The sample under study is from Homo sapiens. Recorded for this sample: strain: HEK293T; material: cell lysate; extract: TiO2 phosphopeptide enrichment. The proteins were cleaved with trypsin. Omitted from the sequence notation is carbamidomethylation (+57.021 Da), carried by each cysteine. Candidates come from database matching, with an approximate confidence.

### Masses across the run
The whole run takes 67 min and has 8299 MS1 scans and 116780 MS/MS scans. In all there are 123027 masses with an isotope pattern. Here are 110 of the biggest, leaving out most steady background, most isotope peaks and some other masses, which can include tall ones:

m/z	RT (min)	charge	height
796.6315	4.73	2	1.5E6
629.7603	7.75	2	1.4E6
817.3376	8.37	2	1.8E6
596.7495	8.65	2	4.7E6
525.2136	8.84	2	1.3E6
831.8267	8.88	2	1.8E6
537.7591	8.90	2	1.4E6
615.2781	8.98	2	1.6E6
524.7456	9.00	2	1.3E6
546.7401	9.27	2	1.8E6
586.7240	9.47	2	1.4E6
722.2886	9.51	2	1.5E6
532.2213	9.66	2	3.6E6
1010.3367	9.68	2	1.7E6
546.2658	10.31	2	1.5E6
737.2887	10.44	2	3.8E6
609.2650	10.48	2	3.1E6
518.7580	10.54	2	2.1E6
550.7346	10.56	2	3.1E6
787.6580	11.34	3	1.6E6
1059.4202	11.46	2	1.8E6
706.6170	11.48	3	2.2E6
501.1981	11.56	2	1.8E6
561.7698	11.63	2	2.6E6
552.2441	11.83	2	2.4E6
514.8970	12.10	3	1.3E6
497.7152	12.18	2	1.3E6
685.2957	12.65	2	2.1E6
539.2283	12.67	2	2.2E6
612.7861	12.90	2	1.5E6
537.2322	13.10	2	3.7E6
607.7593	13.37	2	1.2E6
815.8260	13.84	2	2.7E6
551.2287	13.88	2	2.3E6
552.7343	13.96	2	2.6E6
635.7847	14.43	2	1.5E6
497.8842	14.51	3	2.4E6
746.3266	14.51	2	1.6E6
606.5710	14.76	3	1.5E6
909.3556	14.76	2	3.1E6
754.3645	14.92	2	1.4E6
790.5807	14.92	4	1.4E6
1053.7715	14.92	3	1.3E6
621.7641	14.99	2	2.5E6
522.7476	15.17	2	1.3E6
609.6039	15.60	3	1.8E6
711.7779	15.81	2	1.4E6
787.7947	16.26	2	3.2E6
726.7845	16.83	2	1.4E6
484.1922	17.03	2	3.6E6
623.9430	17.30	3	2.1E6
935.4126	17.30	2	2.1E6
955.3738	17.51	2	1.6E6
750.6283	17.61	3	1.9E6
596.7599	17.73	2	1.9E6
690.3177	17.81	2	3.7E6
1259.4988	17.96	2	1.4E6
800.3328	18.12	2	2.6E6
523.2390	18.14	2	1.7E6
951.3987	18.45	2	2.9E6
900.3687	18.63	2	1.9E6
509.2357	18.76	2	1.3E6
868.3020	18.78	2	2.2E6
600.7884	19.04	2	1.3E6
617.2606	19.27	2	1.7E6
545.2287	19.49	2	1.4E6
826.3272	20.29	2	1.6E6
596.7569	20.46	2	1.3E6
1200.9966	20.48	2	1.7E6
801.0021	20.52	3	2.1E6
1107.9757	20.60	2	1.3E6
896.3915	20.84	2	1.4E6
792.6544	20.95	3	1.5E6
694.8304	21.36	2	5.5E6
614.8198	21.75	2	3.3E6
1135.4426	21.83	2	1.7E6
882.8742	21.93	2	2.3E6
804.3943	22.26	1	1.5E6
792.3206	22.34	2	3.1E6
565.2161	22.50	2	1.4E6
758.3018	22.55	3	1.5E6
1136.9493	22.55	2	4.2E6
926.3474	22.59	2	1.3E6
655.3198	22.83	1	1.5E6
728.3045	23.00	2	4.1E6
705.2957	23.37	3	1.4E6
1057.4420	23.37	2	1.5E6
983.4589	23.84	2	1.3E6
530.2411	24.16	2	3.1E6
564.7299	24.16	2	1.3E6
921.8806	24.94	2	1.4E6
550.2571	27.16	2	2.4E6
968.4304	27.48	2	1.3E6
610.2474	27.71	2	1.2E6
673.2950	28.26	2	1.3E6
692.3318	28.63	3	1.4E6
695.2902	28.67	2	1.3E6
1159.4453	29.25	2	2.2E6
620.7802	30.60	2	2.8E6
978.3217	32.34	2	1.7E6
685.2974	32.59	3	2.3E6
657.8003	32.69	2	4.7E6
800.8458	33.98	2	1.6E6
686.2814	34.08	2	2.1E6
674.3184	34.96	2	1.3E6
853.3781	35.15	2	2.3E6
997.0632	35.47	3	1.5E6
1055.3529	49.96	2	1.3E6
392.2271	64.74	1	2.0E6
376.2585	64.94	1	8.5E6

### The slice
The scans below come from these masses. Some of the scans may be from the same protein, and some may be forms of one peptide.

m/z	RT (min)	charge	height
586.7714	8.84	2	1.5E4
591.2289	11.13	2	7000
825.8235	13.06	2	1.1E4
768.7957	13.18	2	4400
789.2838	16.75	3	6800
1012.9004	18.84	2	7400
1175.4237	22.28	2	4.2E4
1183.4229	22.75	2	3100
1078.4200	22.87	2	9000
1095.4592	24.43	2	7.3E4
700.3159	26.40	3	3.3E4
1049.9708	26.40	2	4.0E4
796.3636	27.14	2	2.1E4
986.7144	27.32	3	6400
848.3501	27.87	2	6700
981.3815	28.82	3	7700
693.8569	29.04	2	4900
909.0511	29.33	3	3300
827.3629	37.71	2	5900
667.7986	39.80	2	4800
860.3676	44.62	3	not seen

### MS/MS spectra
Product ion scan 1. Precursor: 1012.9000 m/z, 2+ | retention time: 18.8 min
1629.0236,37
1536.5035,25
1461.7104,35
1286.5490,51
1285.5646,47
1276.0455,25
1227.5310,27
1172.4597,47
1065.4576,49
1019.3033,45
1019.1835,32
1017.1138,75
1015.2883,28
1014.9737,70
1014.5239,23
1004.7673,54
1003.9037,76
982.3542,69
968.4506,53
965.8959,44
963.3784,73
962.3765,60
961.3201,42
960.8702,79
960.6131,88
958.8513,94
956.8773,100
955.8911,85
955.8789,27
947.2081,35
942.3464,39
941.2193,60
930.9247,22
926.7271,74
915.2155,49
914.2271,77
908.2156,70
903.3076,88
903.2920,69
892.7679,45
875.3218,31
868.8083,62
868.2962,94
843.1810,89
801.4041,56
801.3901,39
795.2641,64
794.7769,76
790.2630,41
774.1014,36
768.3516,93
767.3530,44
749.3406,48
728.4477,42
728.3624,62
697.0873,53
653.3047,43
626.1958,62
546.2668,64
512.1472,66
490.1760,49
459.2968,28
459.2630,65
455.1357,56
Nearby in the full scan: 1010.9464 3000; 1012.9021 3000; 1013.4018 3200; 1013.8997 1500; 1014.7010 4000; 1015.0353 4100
Ranking:
1. GGPY[+79.9663]GGGNYGPGGSGGSGGYGGR (confidence 90%)
Source protein: Heterogeneous nuclear ribonucleoproteins A2/B1 (HNRNPA2B1, P22626)
Explained peaks:
455.14: b4
626.20: b7
653.30: y7
749.34: y9-H2O
767.35: y9
903.31: b9
955.88: y21++
1003.90: prec-H2O++
1285.56: y15

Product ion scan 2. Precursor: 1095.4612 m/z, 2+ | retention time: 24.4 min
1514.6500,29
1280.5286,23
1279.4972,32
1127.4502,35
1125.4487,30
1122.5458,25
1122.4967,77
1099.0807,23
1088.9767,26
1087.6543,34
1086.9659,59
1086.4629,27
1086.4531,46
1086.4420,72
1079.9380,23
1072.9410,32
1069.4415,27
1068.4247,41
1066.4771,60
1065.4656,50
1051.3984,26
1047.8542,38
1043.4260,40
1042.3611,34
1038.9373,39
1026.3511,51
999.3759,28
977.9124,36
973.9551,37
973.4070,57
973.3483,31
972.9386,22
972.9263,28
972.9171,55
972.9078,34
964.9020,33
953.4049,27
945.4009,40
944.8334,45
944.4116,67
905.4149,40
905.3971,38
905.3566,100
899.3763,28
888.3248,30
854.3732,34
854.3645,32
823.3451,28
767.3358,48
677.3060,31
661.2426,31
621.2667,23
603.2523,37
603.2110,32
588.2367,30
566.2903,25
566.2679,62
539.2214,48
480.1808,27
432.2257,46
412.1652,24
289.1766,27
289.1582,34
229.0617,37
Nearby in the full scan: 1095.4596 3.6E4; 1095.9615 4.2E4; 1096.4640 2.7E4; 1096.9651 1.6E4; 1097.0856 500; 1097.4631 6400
Ranking:
1. NMGGPYGGGNYGPGGSGGSGGYGGR (confidence 90%)
Source protein: Heterogeneous nuclear ribonucleoproteins A2/B1 (HNRNPA2B1, P22626)
Explained peaks:
229.06: b2-NH3
289.16: y3
566.27: y6
767.34: y9
854.37: y10
888.32: b10-NH3
905.36: b10
944.41: y22++
972.92: y23++
1051.40: b11-NH3
1065.47: y13
1066.48: y13 13C
1068.42: b11
1086.45: prec-H2O++
1122.50: y14
1125.45: b12
1279.50: b14

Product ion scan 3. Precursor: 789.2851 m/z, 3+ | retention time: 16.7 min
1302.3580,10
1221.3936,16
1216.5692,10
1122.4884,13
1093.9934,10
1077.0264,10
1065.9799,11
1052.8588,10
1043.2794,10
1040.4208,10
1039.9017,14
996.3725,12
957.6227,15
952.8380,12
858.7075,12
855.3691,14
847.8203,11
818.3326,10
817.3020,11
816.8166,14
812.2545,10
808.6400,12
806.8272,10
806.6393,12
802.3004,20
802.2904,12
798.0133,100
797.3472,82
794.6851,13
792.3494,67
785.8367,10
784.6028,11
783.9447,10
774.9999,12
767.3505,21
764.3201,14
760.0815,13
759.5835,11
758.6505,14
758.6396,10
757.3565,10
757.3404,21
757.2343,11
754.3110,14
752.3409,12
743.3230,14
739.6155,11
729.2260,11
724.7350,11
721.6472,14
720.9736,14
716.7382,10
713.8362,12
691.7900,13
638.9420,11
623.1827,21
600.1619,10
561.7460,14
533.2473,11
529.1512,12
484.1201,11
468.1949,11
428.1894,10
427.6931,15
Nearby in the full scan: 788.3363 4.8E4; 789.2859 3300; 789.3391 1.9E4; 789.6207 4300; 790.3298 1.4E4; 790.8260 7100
Ranking:
1. NM[+15.9949]GGPY[+79.9663]GGGNY[+79.9663]GPGGSGGSGGYGGR (confidence 55%)
2. something else (confidence 45%)
Source protein: Heterogeneous nuclear ribonucleoproteins A2/B1 (HNRNPA2B1, P22626), if the peptide is right
Explained peaks:
427.69: y10++
533.25: y13++
561.75: y14++
767.35: y9
812.25: b8-H2O
816.82: y19-H2O++
817.30: y19-NH3++
1122.49: y14

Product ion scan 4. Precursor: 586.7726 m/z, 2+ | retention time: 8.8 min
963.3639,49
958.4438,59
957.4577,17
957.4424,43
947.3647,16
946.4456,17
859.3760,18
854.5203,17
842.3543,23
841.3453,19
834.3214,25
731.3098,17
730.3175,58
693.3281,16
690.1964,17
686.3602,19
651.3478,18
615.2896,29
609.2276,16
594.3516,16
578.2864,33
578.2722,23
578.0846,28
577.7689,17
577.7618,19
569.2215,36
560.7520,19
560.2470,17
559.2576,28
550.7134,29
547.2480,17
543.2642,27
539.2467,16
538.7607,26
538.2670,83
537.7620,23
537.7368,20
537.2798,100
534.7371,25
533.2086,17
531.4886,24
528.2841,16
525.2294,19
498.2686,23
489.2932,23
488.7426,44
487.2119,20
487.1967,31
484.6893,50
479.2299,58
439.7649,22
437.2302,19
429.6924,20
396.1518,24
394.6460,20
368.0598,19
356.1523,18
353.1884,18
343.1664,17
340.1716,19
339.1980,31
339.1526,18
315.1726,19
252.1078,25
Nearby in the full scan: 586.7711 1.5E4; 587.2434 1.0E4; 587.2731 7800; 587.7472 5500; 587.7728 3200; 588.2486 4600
Ranking:
1. SQVQDKPY[+79.9663]K (confidence 99%)
Source protein: Zinc finger protein 8 (ZNF8, P17098)
Explained peaks:
315.17: b3
429.69: y6++
479.23: y7++
487.20: y3
534.74: y8-NH3++
543.26: y8++
577.77: prec-H2O++
578.27: prec-H2O++ 13C
615.29: y4
686.36: b6
730.32: y5
841.35: y6-NH3
957.44: y7

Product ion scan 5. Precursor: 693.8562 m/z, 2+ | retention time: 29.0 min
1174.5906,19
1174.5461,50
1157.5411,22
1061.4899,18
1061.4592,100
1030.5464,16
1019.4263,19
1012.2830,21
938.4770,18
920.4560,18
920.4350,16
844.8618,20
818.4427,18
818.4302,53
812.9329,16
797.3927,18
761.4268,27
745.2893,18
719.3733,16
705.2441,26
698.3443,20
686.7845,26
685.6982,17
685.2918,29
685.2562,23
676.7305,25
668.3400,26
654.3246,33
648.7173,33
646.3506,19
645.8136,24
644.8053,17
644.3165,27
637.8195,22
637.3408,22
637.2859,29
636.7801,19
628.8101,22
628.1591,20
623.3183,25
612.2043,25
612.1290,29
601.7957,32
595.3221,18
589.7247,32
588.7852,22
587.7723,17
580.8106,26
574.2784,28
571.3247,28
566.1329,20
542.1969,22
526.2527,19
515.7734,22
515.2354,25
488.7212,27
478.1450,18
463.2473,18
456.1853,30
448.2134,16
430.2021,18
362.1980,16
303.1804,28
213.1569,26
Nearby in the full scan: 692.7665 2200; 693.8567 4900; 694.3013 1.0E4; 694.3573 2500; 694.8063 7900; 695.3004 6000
Ranking:
1. IVIY[+79.9663]VQQTTNK (confidence 99%)
Source protein: Rab GTPase-activating protein 1 (RABGAP1, Q9Y3P9)
Explained peaks:
213.16: b2
362.20: y3
456.19: internal VIY[+79.9663]
463.25: y4
574.28: y5-NH3
587.77: y9++
628.81: y10-NH3++
668.34: b5
719.37: y6
818.44: y7
1061.46: y8
1157.54: y9-NH3
1174.55: y9

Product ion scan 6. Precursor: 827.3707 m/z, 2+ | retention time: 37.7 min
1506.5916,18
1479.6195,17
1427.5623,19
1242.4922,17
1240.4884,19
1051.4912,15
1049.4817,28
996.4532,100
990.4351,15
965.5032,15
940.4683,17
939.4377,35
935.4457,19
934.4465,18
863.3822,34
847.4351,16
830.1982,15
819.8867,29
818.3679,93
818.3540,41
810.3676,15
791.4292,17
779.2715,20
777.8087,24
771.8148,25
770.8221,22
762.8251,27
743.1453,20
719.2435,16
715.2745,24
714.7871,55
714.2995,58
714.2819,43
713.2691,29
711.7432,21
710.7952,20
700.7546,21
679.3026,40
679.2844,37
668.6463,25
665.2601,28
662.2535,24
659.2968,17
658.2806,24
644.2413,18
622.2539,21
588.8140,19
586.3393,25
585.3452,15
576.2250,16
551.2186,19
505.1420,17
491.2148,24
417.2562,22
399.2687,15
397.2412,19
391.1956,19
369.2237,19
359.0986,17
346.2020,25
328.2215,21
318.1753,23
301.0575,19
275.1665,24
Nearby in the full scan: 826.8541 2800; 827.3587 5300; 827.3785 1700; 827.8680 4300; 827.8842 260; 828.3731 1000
Ranking:
1. LLTSY[+79.9663]GFIQCSER (confidence 75%)
2. LLTS[+79.9663]YGFIQCSER (confidence 20%)
The doubt is over which residue is modified.
Source protein: Cold shock domain-containing protein E1 (CSDE1, O75534)
Explained peaks, taking the likeliest candidate:
328.22: b3
391.20: y3
397.24: b4-H2O
551.22: y4
658.28: b5
662.25: y5-NH3
679.28: y5
714.28: y11++
714.79: y11++ 13C
770.82: y12++
818.37: prec-H2O++
939.44: y7
996.45: y8
1427.56: y11
1479.62: b12

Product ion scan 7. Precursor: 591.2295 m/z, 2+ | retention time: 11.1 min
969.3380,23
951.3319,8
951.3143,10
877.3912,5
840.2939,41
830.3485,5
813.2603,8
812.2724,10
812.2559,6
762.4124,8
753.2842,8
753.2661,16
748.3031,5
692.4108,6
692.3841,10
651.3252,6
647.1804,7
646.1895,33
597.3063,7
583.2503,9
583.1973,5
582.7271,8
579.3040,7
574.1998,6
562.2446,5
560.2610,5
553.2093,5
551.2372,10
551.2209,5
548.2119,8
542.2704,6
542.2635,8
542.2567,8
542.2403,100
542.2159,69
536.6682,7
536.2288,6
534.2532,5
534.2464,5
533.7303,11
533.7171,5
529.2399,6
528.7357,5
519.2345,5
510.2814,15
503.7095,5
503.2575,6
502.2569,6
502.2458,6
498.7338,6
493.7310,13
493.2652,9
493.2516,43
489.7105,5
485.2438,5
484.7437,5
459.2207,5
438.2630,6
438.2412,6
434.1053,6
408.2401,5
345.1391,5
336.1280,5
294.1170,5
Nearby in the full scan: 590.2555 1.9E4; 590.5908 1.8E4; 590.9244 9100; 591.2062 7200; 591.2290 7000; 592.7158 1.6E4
Ranking:
1. S[+79.9663]HSLS[+79.9663]PTHR (confidence 80%)
2. S[+79.9663]HS[+79.9663]LSPTHR (confidence 15%)
The doubt is over which residue is modified.
Source protein: Centrosomal protein of 112 kDa (CEP112, Q8N8E3)
Explained peaks, taking the likeliest candidate:
294.12: b3-H3PO4
336.13: b6-H3PO4++
493.25: y4-NH3
498.73: y8-H2O++
510.28: y4
542.24: prec-H3PO4++
574.20: b5-H3PO4
579.30: y5-H3PO4
692.38: y6-H3PO4
877.39: y7

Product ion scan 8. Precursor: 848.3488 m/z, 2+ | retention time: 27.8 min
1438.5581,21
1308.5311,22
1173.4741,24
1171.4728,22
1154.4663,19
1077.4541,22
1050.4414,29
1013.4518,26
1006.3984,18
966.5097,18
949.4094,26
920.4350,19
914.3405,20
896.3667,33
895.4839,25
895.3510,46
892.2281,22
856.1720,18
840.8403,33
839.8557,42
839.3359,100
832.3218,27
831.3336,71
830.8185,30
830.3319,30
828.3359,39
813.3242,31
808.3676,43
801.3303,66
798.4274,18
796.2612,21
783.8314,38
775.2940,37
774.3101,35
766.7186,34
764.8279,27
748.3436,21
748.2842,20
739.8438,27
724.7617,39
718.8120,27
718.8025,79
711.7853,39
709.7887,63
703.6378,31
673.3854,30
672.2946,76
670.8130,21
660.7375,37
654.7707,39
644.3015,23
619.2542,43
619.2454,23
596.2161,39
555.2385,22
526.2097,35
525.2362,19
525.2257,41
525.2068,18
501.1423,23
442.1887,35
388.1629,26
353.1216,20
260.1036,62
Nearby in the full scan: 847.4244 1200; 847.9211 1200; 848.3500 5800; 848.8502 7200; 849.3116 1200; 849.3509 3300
Ranking:
1. MQQHFEFEY[+79.9663]QTK (confidence 99%)
Source protein: Asparagine synthetase [glutamine-hydrolyzing] (ASNS, P08243)
Explained peaks:
260.10: b2
388.16: b3
525.23: b4
619.25: y4
654.77: y9++
660.74: b9++
672.29: b5
709.79: y10-H2O++
718.80: y10++
724.76: b10++
748.28: y5
774.31: y11-NH3++
775.29: b11++
801.33: b6
839.34: prec-H2O++
895.35: y6
1006.40: y7-H2O
1077.45: b8
1154.47: y8-NH3
1171.47: y8
1308.53: y9

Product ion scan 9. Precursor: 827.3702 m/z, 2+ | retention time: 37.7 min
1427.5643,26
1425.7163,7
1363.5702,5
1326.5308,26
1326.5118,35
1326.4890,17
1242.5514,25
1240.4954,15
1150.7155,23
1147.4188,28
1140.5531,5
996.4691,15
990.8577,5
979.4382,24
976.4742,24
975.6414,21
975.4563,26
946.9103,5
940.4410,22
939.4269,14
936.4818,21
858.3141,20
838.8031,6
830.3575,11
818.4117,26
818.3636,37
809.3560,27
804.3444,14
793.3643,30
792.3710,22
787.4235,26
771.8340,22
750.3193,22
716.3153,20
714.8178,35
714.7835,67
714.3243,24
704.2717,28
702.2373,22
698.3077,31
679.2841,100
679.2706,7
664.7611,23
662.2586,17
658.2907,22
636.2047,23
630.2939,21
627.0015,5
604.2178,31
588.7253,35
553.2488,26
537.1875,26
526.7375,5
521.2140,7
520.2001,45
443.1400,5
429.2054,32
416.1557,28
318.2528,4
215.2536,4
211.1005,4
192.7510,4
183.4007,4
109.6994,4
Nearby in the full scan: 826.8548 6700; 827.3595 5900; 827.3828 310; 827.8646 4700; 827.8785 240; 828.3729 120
Ranking:
1. LLTSY[+79.9663]GFIQCSER (confidence 95%)
Source protein: Cold shock domain-containing protein E1 (CSDE1, O75534)
Explained peaks:
630.29: a5
658.29: b5
662.26: y5-NH3
679.28: y5
792.37: y6
818.36: prec-H2O++
939.43: y7
975.46: b8
979.44: y8-NH3
996.47: y8
1326.51: y10
1427.56: y11

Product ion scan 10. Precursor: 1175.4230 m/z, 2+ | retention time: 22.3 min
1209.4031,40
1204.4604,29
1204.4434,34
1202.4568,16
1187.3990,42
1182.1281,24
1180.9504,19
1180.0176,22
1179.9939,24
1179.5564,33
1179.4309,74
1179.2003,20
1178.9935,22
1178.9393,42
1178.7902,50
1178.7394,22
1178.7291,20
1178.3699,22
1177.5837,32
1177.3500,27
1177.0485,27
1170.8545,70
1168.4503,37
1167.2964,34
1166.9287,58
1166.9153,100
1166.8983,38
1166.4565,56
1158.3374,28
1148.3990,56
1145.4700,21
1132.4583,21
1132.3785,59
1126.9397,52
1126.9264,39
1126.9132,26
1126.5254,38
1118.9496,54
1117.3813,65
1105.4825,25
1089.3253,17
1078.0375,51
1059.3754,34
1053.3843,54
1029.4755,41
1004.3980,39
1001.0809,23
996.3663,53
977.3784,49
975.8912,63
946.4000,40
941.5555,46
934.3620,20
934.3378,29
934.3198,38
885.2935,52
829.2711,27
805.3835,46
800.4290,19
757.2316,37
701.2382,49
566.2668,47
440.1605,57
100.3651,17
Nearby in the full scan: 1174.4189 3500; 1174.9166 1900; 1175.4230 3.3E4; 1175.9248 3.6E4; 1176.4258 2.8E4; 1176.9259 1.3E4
Ranking:
1. NMGGPYGGGNY[+79.9663]GPGGSGGS[+79.9663]GGYGGR (confidence 35%)
2. NMGGPYGGGNY[+79.9663]GPGGS[+79.9663]GGSGGYGGR (confidence 10%)
3. NMGGPY[+79.9663]GGGNYGPGGSGGS[+79.9663]GGYGGR (confidence 5%)
4. something else (confidence 50%)
The doubt is over which residue is modified.
Source protein: Heterogeneous nuclear ribonucleoproteins A2/B1 (HNRNPA2B1, P22626), if the peptide is right
Explained peaks, taking the likeliest candidate:
440.16: b5-NH3
566.27: y6
934.34: y10
1148.40: b11
1166.92: prec-NH3++
1187.40: b12-H2O
1202.46: y14

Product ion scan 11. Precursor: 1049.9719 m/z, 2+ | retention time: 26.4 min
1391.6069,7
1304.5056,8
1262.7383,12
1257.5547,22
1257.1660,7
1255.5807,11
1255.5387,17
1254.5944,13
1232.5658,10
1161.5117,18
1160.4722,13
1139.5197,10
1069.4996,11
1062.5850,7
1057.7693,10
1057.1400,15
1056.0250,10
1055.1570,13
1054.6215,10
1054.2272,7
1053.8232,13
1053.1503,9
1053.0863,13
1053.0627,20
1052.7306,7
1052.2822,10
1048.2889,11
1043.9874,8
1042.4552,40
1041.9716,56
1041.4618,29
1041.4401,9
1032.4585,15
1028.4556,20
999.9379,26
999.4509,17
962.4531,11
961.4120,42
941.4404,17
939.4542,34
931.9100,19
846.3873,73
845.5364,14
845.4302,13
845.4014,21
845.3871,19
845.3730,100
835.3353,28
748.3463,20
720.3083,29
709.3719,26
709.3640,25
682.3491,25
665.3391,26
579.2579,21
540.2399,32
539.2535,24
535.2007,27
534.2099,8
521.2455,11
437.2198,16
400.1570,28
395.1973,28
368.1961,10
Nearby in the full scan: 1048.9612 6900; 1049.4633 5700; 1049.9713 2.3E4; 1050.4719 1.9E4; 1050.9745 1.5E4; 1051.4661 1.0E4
Ranking:
1. THSVNGITEEADPTIY[+79.9663]SGK (confidence 75%)
2. THSVNGITEEADPT[+79.9663]IYSGK (confidence 5%)
3. THSVNGITEEADPTIYS[+79.9663]GK (confidence 5%)
The doubt is over which residue is modified.
Source protein: Cold shock domain-containing protein E1 (CSDE1, O75534)
Explained peaks, taking the likeliest candidate:
521.25: b5-H2O
539.25: b5
579.26: b6-NH3
709.36: b7
845.39: y7
939.45: b9
999.45: y18++
1041.46: prec-NH3++
1041.97: prec-NH3++ 13C
1139.52: b11
1160.47: y10

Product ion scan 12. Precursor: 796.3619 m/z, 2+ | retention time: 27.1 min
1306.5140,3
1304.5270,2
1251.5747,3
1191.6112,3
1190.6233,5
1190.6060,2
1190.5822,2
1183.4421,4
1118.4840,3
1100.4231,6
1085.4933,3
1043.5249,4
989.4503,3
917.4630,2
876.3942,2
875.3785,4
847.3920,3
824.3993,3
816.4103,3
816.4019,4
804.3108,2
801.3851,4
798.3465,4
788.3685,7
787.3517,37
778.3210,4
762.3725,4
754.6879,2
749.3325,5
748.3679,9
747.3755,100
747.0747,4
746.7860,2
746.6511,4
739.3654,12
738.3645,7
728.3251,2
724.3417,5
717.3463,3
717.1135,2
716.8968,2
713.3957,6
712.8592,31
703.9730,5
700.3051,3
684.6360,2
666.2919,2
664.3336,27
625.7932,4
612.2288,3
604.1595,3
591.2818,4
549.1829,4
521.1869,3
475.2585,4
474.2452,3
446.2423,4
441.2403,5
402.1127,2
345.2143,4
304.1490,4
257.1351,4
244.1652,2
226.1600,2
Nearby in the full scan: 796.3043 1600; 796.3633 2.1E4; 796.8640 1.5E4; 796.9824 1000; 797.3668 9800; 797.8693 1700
Ranking:
1. S[+79.9663]PHFQVVNEETPK (confidence 99%)
Source protein: Rab GTPase-activating protein 1 (RABGAP1, Q9Y3P9)
Explained peaks:
244.17: y2
345.21: y3
402.11: b3
521.19: a4
549.18: b4
625.79: b11-H3PO4++
664.33: y11++
700.31: y6-NH3
712.86: y12++
717.35: y6
747.38: prec-H3PO4++
787.35: prec-H2O++
816.41: y7
875.38: b7
1043.52: y9
1118.48: b9
1190.61: y10
1191.61: y10 13C

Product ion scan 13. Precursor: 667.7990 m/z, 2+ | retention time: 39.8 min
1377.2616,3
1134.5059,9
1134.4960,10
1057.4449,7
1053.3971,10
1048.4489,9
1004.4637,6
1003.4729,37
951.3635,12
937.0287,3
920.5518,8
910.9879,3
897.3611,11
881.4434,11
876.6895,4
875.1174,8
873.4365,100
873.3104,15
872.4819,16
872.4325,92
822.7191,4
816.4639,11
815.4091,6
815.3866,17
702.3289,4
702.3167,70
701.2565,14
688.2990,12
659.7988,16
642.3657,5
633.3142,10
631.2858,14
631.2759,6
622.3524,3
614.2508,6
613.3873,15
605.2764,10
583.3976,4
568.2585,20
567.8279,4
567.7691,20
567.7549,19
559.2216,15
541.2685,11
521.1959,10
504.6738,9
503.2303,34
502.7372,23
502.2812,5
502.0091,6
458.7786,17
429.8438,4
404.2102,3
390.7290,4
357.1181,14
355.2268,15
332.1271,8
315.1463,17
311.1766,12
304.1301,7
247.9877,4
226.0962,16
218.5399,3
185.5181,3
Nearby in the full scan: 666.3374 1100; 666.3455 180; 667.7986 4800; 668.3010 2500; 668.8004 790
Ranking:
1. EAMMGLAQIY[+79.9663]K (confidence 60%)
2. EAMMGLAQLY[+79.9663]K (confidence 35%)
Leucine and isoleucine cannot be told apart here.
Source protein: Sister chromatid cohesion protein PDS5 homolog B (PDS5B, Q9NTI5) (or a close relative)
Explained peaks, taking the likeliest candidate:
304.13: a3
332.13: b3
503.23: y3
567.75: y9++
568.26: y9++ 13C
614.25: y4-NH3
631.29: y4
702.32: y5
815.41: y6
872.43: y7
873.44: y7 13C
1003.47: y8
1134.51: y9

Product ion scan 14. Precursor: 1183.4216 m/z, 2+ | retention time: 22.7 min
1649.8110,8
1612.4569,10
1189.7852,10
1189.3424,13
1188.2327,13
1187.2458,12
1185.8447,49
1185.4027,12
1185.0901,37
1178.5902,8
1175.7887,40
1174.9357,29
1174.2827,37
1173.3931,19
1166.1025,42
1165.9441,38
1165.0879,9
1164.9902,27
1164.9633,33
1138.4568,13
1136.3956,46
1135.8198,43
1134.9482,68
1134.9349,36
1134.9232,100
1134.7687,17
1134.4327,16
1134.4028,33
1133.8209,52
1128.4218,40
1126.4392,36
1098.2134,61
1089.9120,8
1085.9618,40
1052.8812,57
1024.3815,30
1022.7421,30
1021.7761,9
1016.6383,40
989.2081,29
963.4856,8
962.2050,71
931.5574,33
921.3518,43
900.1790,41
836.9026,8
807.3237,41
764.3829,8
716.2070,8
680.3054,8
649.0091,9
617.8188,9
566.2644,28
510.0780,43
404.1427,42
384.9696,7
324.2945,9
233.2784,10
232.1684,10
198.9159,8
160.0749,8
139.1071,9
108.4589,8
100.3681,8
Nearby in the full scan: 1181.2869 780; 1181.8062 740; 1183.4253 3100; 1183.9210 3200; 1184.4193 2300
Ranking:
1. NM[+15.9949]GGPY[+79.9663]GGGNY[+79.9663]GPGGSGGSGGYGGR (confidence 15%)
2. NM[+15.9949]GGPYGGGNY[+79.9663]GPGGSGGS[+79.9663]GGYGGR (confidence 10%)
3. NM[+15.9949]GGPY[+79.9663]GGGNYGPGGSGGS[+79.9663]GGYGGR (confidence 10%)
4. NM[+15.9949]GGPYGGGNYGPGGS[+79.9663]GGS[+79.9663]GGYGGR (confidence 5%)
5. something else (confidence 60%)
The doubt is over which residue is modified.
Source protein: Heterogeneous nuclear ribonucleoproteins A2/B1 (HNRNPA2B1, P22626), if the peptide is right
Explained peaks, taking the likeliest candidate:
566.26: y6
716.21: b6
1024.38: y22++
1052.88: y23++
1134.43: prec-H3PO4++
1134.93: prec-H3PO4++ 13C

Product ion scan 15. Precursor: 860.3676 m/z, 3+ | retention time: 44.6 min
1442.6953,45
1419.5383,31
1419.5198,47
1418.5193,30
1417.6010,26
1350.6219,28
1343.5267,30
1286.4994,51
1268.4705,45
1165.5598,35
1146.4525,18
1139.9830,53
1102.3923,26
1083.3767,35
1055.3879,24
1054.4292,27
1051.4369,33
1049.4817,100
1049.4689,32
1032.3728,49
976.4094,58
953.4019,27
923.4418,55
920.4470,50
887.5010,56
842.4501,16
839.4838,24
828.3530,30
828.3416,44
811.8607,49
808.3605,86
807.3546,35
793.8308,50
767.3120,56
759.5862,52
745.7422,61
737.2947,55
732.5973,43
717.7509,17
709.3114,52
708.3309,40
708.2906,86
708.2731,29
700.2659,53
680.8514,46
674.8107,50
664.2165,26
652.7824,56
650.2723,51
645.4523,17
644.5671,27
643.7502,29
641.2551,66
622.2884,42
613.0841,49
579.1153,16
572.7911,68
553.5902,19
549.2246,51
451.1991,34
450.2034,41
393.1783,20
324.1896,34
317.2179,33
Ranking:
1. SVDPTQTEY[+79.9663]QGMIEIVEEGDMK (confidence 80%)
2. something else (confidence 20%)
Source protein: Cold shock domain-containing protein E1 (CSDE1, O75534), if the peptide is right
Explained peaks:
393.18: y3
450.20: y4
572.79: y10-H2O++
708.29: y6
807.35: y7
920.45: y8
976.41: y16++
1049.48: y9
1268.47: b11-H2O
1286.50: b11
1350.62: y12

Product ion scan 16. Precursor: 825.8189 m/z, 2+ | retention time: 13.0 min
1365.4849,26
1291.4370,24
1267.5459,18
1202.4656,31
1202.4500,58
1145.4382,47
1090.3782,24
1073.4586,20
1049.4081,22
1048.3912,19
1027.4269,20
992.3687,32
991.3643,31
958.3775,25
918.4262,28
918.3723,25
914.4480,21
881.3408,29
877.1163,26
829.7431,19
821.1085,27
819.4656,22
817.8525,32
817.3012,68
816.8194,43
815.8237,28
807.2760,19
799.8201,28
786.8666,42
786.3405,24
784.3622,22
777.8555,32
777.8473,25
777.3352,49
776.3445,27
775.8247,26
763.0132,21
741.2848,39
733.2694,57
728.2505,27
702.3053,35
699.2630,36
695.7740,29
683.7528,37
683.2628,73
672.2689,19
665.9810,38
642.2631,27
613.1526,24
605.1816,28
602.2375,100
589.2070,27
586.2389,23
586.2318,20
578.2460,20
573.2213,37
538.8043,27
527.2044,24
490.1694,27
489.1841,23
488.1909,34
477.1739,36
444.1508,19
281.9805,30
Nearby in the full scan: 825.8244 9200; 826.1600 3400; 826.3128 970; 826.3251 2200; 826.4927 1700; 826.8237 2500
Ranking:
1. GGGNYGPGGSGGSGGY[+79.9663]GGR (confidence 85%)
2. something else (confidence 15%)
Source protein: Heterogeneous nuclear ribonucleoproteins A2/B1 (HNRNPA2B1, P22626)
Explained peaks:
488.19: b6-H2O
573.22: y13++
586.23: b7-NH3
589.21: y5
642.26: b8-H2O
683.26: y15++
733.27: y7
816.82: prec-H2O++
817.30: prec-NH3++
918.37: b12
991.36: y11
992.37: y11 13C
1048.39: y12
1145.44: y13
1202.47: y14

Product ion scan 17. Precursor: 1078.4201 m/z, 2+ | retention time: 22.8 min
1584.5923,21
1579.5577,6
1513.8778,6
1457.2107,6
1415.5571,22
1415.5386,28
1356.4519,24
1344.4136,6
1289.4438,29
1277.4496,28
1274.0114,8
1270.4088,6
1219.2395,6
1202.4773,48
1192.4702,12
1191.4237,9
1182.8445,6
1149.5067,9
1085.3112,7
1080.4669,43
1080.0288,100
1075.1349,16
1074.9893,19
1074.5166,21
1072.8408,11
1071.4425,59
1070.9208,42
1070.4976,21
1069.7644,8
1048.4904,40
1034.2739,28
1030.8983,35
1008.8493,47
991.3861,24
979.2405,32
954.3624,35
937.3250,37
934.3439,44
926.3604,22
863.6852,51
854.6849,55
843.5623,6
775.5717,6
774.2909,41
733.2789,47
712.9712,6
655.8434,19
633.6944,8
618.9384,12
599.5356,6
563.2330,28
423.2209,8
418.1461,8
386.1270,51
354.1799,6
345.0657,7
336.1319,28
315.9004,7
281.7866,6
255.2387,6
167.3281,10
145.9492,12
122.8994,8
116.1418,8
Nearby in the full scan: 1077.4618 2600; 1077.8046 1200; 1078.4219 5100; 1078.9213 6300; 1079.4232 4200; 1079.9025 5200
Compared with scan 16, this peptide measures about 505.20 Da heavier. Shared peaks include that scan's y7, y11 and y14.
Ranking:
1. MGGPYGGGNYGPGGSGGSGGY[+79.9663]GGR (confidence 55%)
2. something else (confidence 45%)
Source protein: Heterogeneous nuclear ribonucleoproteins A2/B1 (HNRNPA2B1, P22626), if the peptide is right
Explained peaks:
563.23: b6
733.28: y7
774.29: b9-NH3
934.34: y10
954.36: b10
991.39: y11
1202.48: y14

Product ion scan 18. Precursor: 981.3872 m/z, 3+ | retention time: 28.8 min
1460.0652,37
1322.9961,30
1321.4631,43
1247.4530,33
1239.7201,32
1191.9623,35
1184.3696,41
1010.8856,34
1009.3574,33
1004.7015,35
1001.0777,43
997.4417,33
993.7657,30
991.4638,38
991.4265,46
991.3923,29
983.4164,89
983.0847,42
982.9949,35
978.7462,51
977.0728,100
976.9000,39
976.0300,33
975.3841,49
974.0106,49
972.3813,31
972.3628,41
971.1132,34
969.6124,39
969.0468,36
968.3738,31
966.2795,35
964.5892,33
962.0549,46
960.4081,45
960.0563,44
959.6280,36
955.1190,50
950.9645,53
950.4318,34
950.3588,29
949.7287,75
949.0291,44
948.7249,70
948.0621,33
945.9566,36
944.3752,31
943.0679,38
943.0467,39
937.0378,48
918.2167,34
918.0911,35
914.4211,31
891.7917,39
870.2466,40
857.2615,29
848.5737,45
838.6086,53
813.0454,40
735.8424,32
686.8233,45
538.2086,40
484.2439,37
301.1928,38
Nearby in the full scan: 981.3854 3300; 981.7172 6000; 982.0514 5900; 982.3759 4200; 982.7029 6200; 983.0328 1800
Ranking:
1. GRLDSSEMDHSENEDY[+79.9663]TMSS[+79.9663]PLPGK (confidence 45%)
2. GRLDSSEMDHSENEDY[+79.9663]TMS[+79.9663]SPLPGK (confidence 10%)
3. something else (confidence 45%)
The doubt is over which residue is modified.
Source protein: Sister chromatid cohesion protein PDS5 homolog B (PDS5B, Q9NTI5), if the peptide is right
Explained peaks, taking the likeliest candidate:
301.19: y3
948.72: prec-H3PO4+++
975.38: prec-H2O+++
991.43: b9
997.44: y9
1321.46: b22++

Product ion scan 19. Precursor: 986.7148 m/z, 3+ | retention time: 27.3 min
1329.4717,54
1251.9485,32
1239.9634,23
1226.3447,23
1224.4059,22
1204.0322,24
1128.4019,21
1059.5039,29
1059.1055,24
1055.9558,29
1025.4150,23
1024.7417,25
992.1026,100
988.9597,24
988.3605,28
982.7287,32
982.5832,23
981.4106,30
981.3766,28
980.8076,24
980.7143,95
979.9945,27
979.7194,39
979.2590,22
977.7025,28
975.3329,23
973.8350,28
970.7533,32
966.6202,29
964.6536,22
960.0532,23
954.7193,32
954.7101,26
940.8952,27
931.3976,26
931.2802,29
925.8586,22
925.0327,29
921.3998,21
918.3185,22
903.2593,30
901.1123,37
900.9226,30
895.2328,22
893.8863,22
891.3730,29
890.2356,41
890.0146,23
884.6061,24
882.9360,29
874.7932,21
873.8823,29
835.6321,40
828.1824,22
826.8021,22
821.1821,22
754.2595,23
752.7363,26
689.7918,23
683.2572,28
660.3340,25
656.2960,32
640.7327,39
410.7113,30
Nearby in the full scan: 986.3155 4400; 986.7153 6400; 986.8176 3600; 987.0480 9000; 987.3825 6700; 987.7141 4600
Ranking:
1. GRLDSSEM[+15.9949]DHSENEDY[+79.9663]TMSS[+79.9663]PLPGK (confidence 25%)
2. GRLDSSEM[+15.9949]DHSENEDY[+79.9663]TMS[+79.9663]SPLPGK (confidence 10%)
3. GRLDSSEM[+15.9949]DHSENEDY[+79.9663]T[+79.9663]MSSPLPGK (confidence 5%)
4. something else (confidence 60%)
The doubt is over which residue is modified.
Source protein: Sister chromatid cohesion protein PDS5 homolog B (PDS5B, Q9NTI5), if the peptide is right
Explained peaks, taking the likeliest candidate:
980.71: prec-H2O+++
1224.41: b20++
1329.47: b22++

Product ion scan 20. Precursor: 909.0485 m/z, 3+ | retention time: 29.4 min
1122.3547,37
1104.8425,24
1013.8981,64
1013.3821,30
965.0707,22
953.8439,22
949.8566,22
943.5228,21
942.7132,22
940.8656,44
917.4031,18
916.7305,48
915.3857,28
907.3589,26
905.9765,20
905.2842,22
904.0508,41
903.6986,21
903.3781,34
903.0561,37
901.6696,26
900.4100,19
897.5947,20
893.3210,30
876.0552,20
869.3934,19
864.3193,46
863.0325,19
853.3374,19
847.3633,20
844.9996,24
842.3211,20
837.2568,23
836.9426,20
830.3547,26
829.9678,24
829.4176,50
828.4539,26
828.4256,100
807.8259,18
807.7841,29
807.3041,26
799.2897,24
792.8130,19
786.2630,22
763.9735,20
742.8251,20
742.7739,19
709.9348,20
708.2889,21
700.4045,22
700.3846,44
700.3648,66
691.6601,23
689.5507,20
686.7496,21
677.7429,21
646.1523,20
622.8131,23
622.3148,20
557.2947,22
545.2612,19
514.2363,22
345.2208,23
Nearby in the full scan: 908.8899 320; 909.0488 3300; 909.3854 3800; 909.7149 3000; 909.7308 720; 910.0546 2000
Ranking:
1. DNQHQGSY[+79.9663]SEGAQMNGIQPEEIGR (confidence 80%)
2. DNQHQGS[+79.9663]YSEGAQMNGIQPEEIGR (confidence 5%)
3. something else (confidence 15%)
The doubt is over which residue is modified.
Source protein: General vesicular transport factor p115 (USO1, O60763)
Explained peaks, taking the likeliest candidate:
345.22: y3
622.31: y11++
622.81: y11++ 13C
677.74: b12++
700.36: y6
807.30: b14++
828.43: y7
864.32: b15++
903.06: prec-H2O+++
903.38: prec-NH3+++
940.87: b17-NH3++
1013.38: b18++

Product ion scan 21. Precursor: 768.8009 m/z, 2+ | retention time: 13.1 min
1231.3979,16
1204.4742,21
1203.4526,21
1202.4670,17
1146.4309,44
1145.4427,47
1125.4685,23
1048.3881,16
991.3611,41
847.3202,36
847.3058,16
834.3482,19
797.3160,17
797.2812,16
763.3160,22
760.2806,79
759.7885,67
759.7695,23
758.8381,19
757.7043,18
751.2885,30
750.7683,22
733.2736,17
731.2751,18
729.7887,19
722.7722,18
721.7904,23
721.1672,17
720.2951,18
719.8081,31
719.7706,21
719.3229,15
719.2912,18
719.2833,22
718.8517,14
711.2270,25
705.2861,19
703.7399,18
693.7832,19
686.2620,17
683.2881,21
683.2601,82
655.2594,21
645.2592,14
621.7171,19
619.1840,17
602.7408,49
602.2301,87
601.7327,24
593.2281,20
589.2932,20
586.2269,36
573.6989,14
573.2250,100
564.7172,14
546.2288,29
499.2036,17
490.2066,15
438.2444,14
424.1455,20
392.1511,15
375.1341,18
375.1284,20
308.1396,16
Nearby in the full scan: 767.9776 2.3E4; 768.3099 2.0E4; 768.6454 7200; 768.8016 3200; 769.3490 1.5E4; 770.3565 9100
Compared with scan 16, this peptide measures about 114.04 Da lighter. Shared peaks include that scan's y7, y11, y12, y13, y13++, y14 and y15++.
Ranking:
1. GNYGPGGSGGSGGY[+79.9663]GGR (confidence 60%)
2. something else (confidence 40%)
Source protein: Heterogeneous nuclear ribonucleoproteins A2/B1 (HNRNPA2B1, P22626), if the peptide is right
Explained peaks:
375.13: b4-NH3
392.15: b4
546.23: b6
564.72: y13-NH3++
573.23: y13++
586.23: b7-NH3
593.23: y14-NH3++
601.73: y14++
683.26: y15++
719.81: prec-H3PO4++
731.28: y16-H2O++
733.27: y7
759.79: prec-H2O++
760.28: prec-NH3++
847.31: y9
991.36: y11
1048.39: y12
1145.44: y13
1202.47: y14
1231.40: b14-NH3

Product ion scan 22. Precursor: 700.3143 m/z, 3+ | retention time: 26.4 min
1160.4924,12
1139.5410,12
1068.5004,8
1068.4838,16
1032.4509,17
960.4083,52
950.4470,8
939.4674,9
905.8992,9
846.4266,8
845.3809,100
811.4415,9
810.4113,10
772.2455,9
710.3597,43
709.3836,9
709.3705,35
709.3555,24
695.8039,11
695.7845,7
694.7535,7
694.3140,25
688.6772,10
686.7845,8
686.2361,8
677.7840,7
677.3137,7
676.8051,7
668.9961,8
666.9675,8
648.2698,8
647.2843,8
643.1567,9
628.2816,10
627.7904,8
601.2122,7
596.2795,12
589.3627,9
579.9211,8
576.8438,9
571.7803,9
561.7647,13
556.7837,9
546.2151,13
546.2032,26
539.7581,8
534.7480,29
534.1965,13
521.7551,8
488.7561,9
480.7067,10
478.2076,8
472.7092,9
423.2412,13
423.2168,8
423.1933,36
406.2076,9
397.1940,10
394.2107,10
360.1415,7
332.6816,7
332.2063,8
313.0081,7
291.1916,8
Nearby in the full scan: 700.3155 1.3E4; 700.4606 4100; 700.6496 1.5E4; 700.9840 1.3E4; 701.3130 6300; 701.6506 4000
Ranking:
1. THSVNGITEEADPTIY[+79.9663]SGK (confidence 99%)
Source protein: Cold shock domain-containing protein E1 (CSDE1, O75534)
Explained peaks:
360.14: internal TEE
397.19: b8-NH3++
423.19: y7++
480.71: y8++
534.20: y4
534.75: b10++
561.76: b11-NH3++
596.28: b6
627.79: b12++
647.28: y5
686.78: y12-H2O++
694.31: prec-H2O+++
695.78: y12++
709.36: b7
810.41: b8
845.38: y7
939.47: b9
960.41: y8
1068.50: b10
1139.54: b11
1160.49: y10

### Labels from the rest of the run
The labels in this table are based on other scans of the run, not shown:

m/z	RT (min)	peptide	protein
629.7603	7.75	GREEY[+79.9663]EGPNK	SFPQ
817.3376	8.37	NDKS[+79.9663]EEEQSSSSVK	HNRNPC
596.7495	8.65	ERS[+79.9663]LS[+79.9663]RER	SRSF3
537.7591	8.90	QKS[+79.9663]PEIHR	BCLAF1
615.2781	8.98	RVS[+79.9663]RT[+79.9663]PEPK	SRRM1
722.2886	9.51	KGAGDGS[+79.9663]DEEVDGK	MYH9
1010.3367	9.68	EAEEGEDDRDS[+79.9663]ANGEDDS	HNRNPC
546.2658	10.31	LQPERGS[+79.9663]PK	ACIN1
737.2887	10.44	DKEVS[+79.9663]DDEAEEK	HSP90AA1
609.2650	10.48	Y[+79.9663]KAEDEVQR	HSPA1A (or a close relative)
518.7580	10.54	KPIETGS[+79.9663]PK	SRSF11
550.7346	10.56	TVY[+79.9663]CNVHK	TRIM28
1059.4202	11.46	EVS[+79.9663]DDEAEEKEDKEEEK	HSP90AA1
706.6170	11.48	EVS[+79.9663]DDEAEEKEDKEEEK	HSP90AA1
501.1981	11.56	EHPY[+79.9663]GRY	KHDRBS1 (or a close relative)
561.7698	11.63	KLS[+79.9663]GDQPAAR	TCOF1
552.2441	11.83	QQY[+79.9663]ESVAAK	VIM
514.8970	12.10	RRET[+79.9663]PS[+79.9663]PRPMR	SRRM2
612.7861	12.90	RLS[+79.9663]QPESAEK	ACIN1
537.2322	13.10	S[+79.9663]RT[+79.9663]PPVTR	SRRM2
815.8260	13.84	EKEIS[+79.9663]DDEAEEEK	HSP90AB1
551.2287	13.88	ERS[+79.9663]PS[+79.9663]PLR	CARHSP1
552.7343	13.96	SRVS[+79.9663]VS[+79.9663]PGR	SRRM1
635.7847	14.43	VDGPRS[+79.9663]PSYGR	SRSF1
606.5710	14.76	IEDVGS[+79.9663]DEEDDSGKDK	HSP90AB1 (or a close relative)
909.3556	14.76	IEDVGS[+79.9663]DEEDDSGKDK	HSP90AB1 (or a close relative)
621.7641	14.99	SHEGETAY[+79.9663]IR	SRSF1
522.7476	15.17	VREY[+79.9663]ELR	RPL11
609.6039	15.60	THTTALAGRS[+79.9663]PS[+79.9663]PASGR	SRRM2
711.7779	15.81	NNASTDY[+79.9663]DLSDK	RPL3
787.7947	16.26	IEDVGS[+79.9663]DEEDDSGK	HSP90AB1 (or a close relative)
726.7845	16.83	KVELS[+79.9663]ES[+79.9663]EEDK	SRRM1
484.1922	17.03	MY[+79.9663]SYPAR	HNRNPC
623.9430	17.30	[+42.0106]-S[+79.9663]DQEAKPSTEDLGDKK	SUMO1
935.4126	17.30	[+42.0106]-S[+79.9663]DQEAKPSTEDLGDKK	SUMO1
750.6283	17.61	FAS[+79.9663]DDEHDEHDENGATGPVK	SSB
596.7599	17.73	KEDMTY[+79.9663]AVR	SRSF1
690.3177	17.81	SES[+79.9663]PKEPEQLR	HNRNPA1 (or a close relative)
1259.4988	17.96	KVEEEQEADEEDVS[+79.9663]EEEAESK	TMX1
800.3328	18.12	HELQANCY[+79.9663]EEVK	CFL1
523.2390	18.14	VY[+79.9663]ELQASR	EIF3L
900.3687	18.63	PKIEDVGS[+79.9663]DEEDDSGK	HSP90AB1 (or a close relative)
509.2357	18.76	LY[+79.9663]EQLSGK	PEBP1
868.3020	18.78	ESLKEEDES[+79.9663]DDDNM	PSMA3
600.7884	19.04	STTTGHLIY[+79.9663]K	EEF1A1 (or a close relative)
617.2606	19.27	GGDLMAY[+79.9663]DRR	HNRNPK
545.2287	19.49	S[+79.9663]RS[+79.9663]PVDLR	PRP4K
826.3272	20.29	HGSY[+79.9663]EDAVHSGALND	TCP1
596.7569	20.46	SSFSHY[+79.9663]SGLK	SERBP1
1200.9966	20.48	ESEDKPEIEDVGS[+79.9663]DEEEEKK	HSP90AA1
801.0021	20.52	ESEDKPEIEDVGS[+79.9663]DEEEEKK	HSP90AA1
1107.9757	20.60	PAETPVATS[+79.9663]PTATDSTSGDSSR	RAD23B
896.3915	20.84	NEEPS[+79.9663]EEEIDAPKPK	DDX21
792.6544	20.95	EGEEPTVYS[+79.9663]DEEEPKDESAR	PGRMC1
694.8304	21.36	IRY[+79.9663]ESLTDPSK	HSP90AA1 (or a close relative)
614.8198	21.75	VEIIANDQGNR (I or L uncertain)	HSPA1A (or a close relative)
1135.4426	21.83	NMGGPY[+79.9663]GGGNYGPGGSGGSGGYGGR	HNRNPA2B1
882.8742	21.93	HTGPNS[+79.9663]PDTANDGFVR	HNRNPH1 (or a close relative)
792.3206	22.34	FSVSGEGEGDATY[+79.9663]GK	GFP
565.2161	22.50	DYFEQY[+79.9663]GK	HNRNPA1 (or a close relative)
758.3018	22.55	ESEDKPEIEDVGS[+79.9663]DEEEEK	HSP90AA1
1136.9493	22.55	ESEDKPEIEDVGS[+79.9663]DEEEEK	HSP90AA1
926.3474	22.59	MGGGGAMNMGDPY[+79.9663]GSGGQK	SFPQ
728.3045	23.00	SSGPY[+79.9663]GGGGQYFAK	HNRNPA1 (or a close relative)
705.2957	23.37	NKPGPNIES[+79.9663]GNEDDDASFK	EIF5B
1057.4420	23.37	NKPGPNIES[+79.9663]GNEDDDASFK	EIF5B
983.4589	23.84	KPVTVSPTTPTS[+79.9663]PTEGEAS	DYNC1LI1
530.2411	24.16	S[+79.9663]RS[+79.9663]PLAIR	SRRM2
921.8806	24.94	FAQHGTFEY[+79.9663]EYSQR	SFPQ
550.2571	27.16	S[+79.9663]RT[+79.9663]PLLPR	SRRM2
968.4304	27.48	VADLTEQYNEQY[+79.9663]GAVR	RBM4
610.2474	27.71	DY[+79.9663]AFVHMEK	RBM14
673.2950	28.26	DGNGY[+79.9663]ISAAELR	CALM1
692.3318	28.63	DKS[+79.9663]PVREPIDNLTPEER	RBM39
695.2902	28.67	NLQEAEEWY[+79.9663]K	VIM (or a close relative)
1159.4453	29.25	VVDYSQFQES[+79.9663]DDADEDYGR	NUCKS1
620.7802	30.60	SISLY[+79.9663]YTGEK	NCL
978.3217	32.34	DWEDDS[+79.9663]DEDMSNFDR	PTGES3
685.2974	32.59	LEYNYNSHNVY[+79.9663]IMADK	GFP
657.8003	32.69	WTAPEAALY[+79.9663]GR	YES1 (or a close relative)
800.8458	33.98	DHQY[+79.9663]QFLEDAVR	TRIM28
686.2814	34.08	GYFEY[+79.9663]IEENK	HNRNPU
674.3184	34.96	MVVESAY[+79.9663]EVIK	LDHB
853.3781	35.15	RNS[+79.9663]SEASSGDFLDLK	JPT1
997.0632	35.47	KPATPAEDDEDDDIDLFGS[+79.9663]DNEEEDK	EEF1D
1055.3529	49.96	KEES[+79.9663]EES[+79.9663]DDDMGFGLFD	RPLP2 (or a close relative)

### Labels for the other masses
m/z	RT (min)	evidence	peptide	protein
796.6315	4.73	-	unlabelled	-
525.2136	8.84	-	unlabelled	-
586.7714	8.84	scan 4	SQVQDKPY[+79.9663]K	ZNF8
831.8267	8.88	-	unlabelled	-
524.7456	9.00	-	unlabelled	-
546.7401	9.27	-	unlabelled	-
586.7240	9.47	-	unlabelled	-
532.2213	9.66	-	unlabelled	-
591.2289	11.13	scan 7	S[+79.9663]HSLS[+79.9663]PTHR (site uncertain)	CEP112
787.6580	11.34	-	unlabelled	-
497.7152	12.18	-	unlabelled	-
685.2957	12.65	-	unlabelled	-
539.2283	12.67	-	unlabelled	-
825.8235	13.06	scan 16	GGGNYGPGGSGGSGGY[+79.9663]GGR	HNRNPA2B1
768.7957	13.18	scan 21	GNYGPGGSGGSGGY[+79.9663]GGR (uncertain)	HNRNPA2B1, if the peptide is right
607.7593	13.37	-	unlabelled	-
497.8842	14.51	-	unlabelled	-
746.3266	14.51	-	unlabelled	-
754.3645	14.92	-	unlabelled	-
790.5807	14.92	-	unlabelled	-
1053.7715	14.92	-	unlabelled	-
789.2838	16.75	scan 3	NM[+15.9949]GGPY[+79.9663]GGGNY[+79.9663]GPGGSGGSGGYGGR (uncertain)	HNRNPA2B1, if the peptide is right
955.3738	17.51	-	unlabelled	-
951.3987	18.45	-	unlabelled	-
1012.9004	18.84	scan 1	GGPY[+79.9663]GGGNYGPGGSGGSGGYGGR	HNRNPA2B1
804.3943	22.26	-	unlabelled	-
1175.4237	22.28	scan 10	NMGGPYGGGNY[+79.9663]GPGGSGGS[+79.9663]GGYGGR (only a guess)	HNRNPA2B1, if the peptide is right
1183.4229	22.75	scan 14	NM[+15.9949]GGPY[+79.9663]GGGNY[+79.9663]GPGGSGGSGGYGGR (only a guess)	HNRNPA2B1, if the peptide is right
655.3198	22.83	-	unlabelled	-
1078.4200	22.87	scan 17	MGGPYGGGNYGPGGSGGSGGY[+79.9663]GGR (uncertain)	HNRNPA2B1, if the peptide is right
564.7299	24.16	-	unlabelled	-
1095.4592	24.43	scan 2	NMGGPYGGGNYGPGGSGGSGGYGGR	HNRNPA2B1
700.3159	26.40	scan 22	THSVNGITEEADPTIY[+79.9663]SGK	CSDE1
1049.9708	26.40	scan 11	THSVNGITEEADPTIY[+79.9663]SGK (site uncertain)	CSDE1
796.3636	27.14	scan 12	S[+79.9663]PHFQVVNEETPK	RABGAP1
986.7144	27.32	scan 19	GRLDSSEM[+15.9949]DHSENEDY[+79.9663]TMSS[+79.9663]PLPGK (only a guess)	PDS5B, if the peptide is right
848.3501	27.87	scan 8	MQQHFEFEY[+79.9663]QTK	ASNS
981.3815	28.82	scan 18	GRLDSSEMDHSENEDY[+79.9663]TMSS[+79.9663]PLPGK (only a guess)	PDS5B, if the peptide is right
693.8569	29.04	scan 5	IVIY[+79.9663]VQQTTNK	RABGAP1
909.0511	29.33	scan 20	DNQHQGSY[+79.9663]SEGAQMNGIQPEEIGR (site uncertain)	USO1
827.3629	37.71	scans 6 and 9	LLTSY[+79.9663]GFIQCSER	CSDE1
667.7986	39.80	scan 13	EAMMGLAQIY[+79.9663]K (I or L uncertain)	PDS5B (or a close relative)
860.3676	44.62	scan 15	SVDPTQTEY[+79.9663]QGMIEIVEEGDMK (uncertain)	CSDE1, if the peptide is right
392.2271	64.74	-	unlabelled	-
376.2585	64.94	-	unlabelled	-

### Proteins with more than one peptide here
- Scans 1, 2 and 16: 3 peptides of Heterogeneous nuclear ribonucleoproteins A2/B1 (HNRNPA2B1, P22626). These scans cover residues 326-350 of its 353 residues. Scans 3, 10, 14, 17 and 21 may belong here too.
- Scans 5 and 12: 2 peptides of Rab GTPase-activating protein 1 (RABGAP1, Q9Y3P9). These scans cover residues 329-339 and 389-401 of its 1069 residues.
- Scans 6, 9, 11 and 22: 2 peptides of Cold shock domain-containing protein E1 (CSDE1, O75534). These scans cover residues 33-45 and 582-600 of its 798 residues. Scan 15 may belong here too.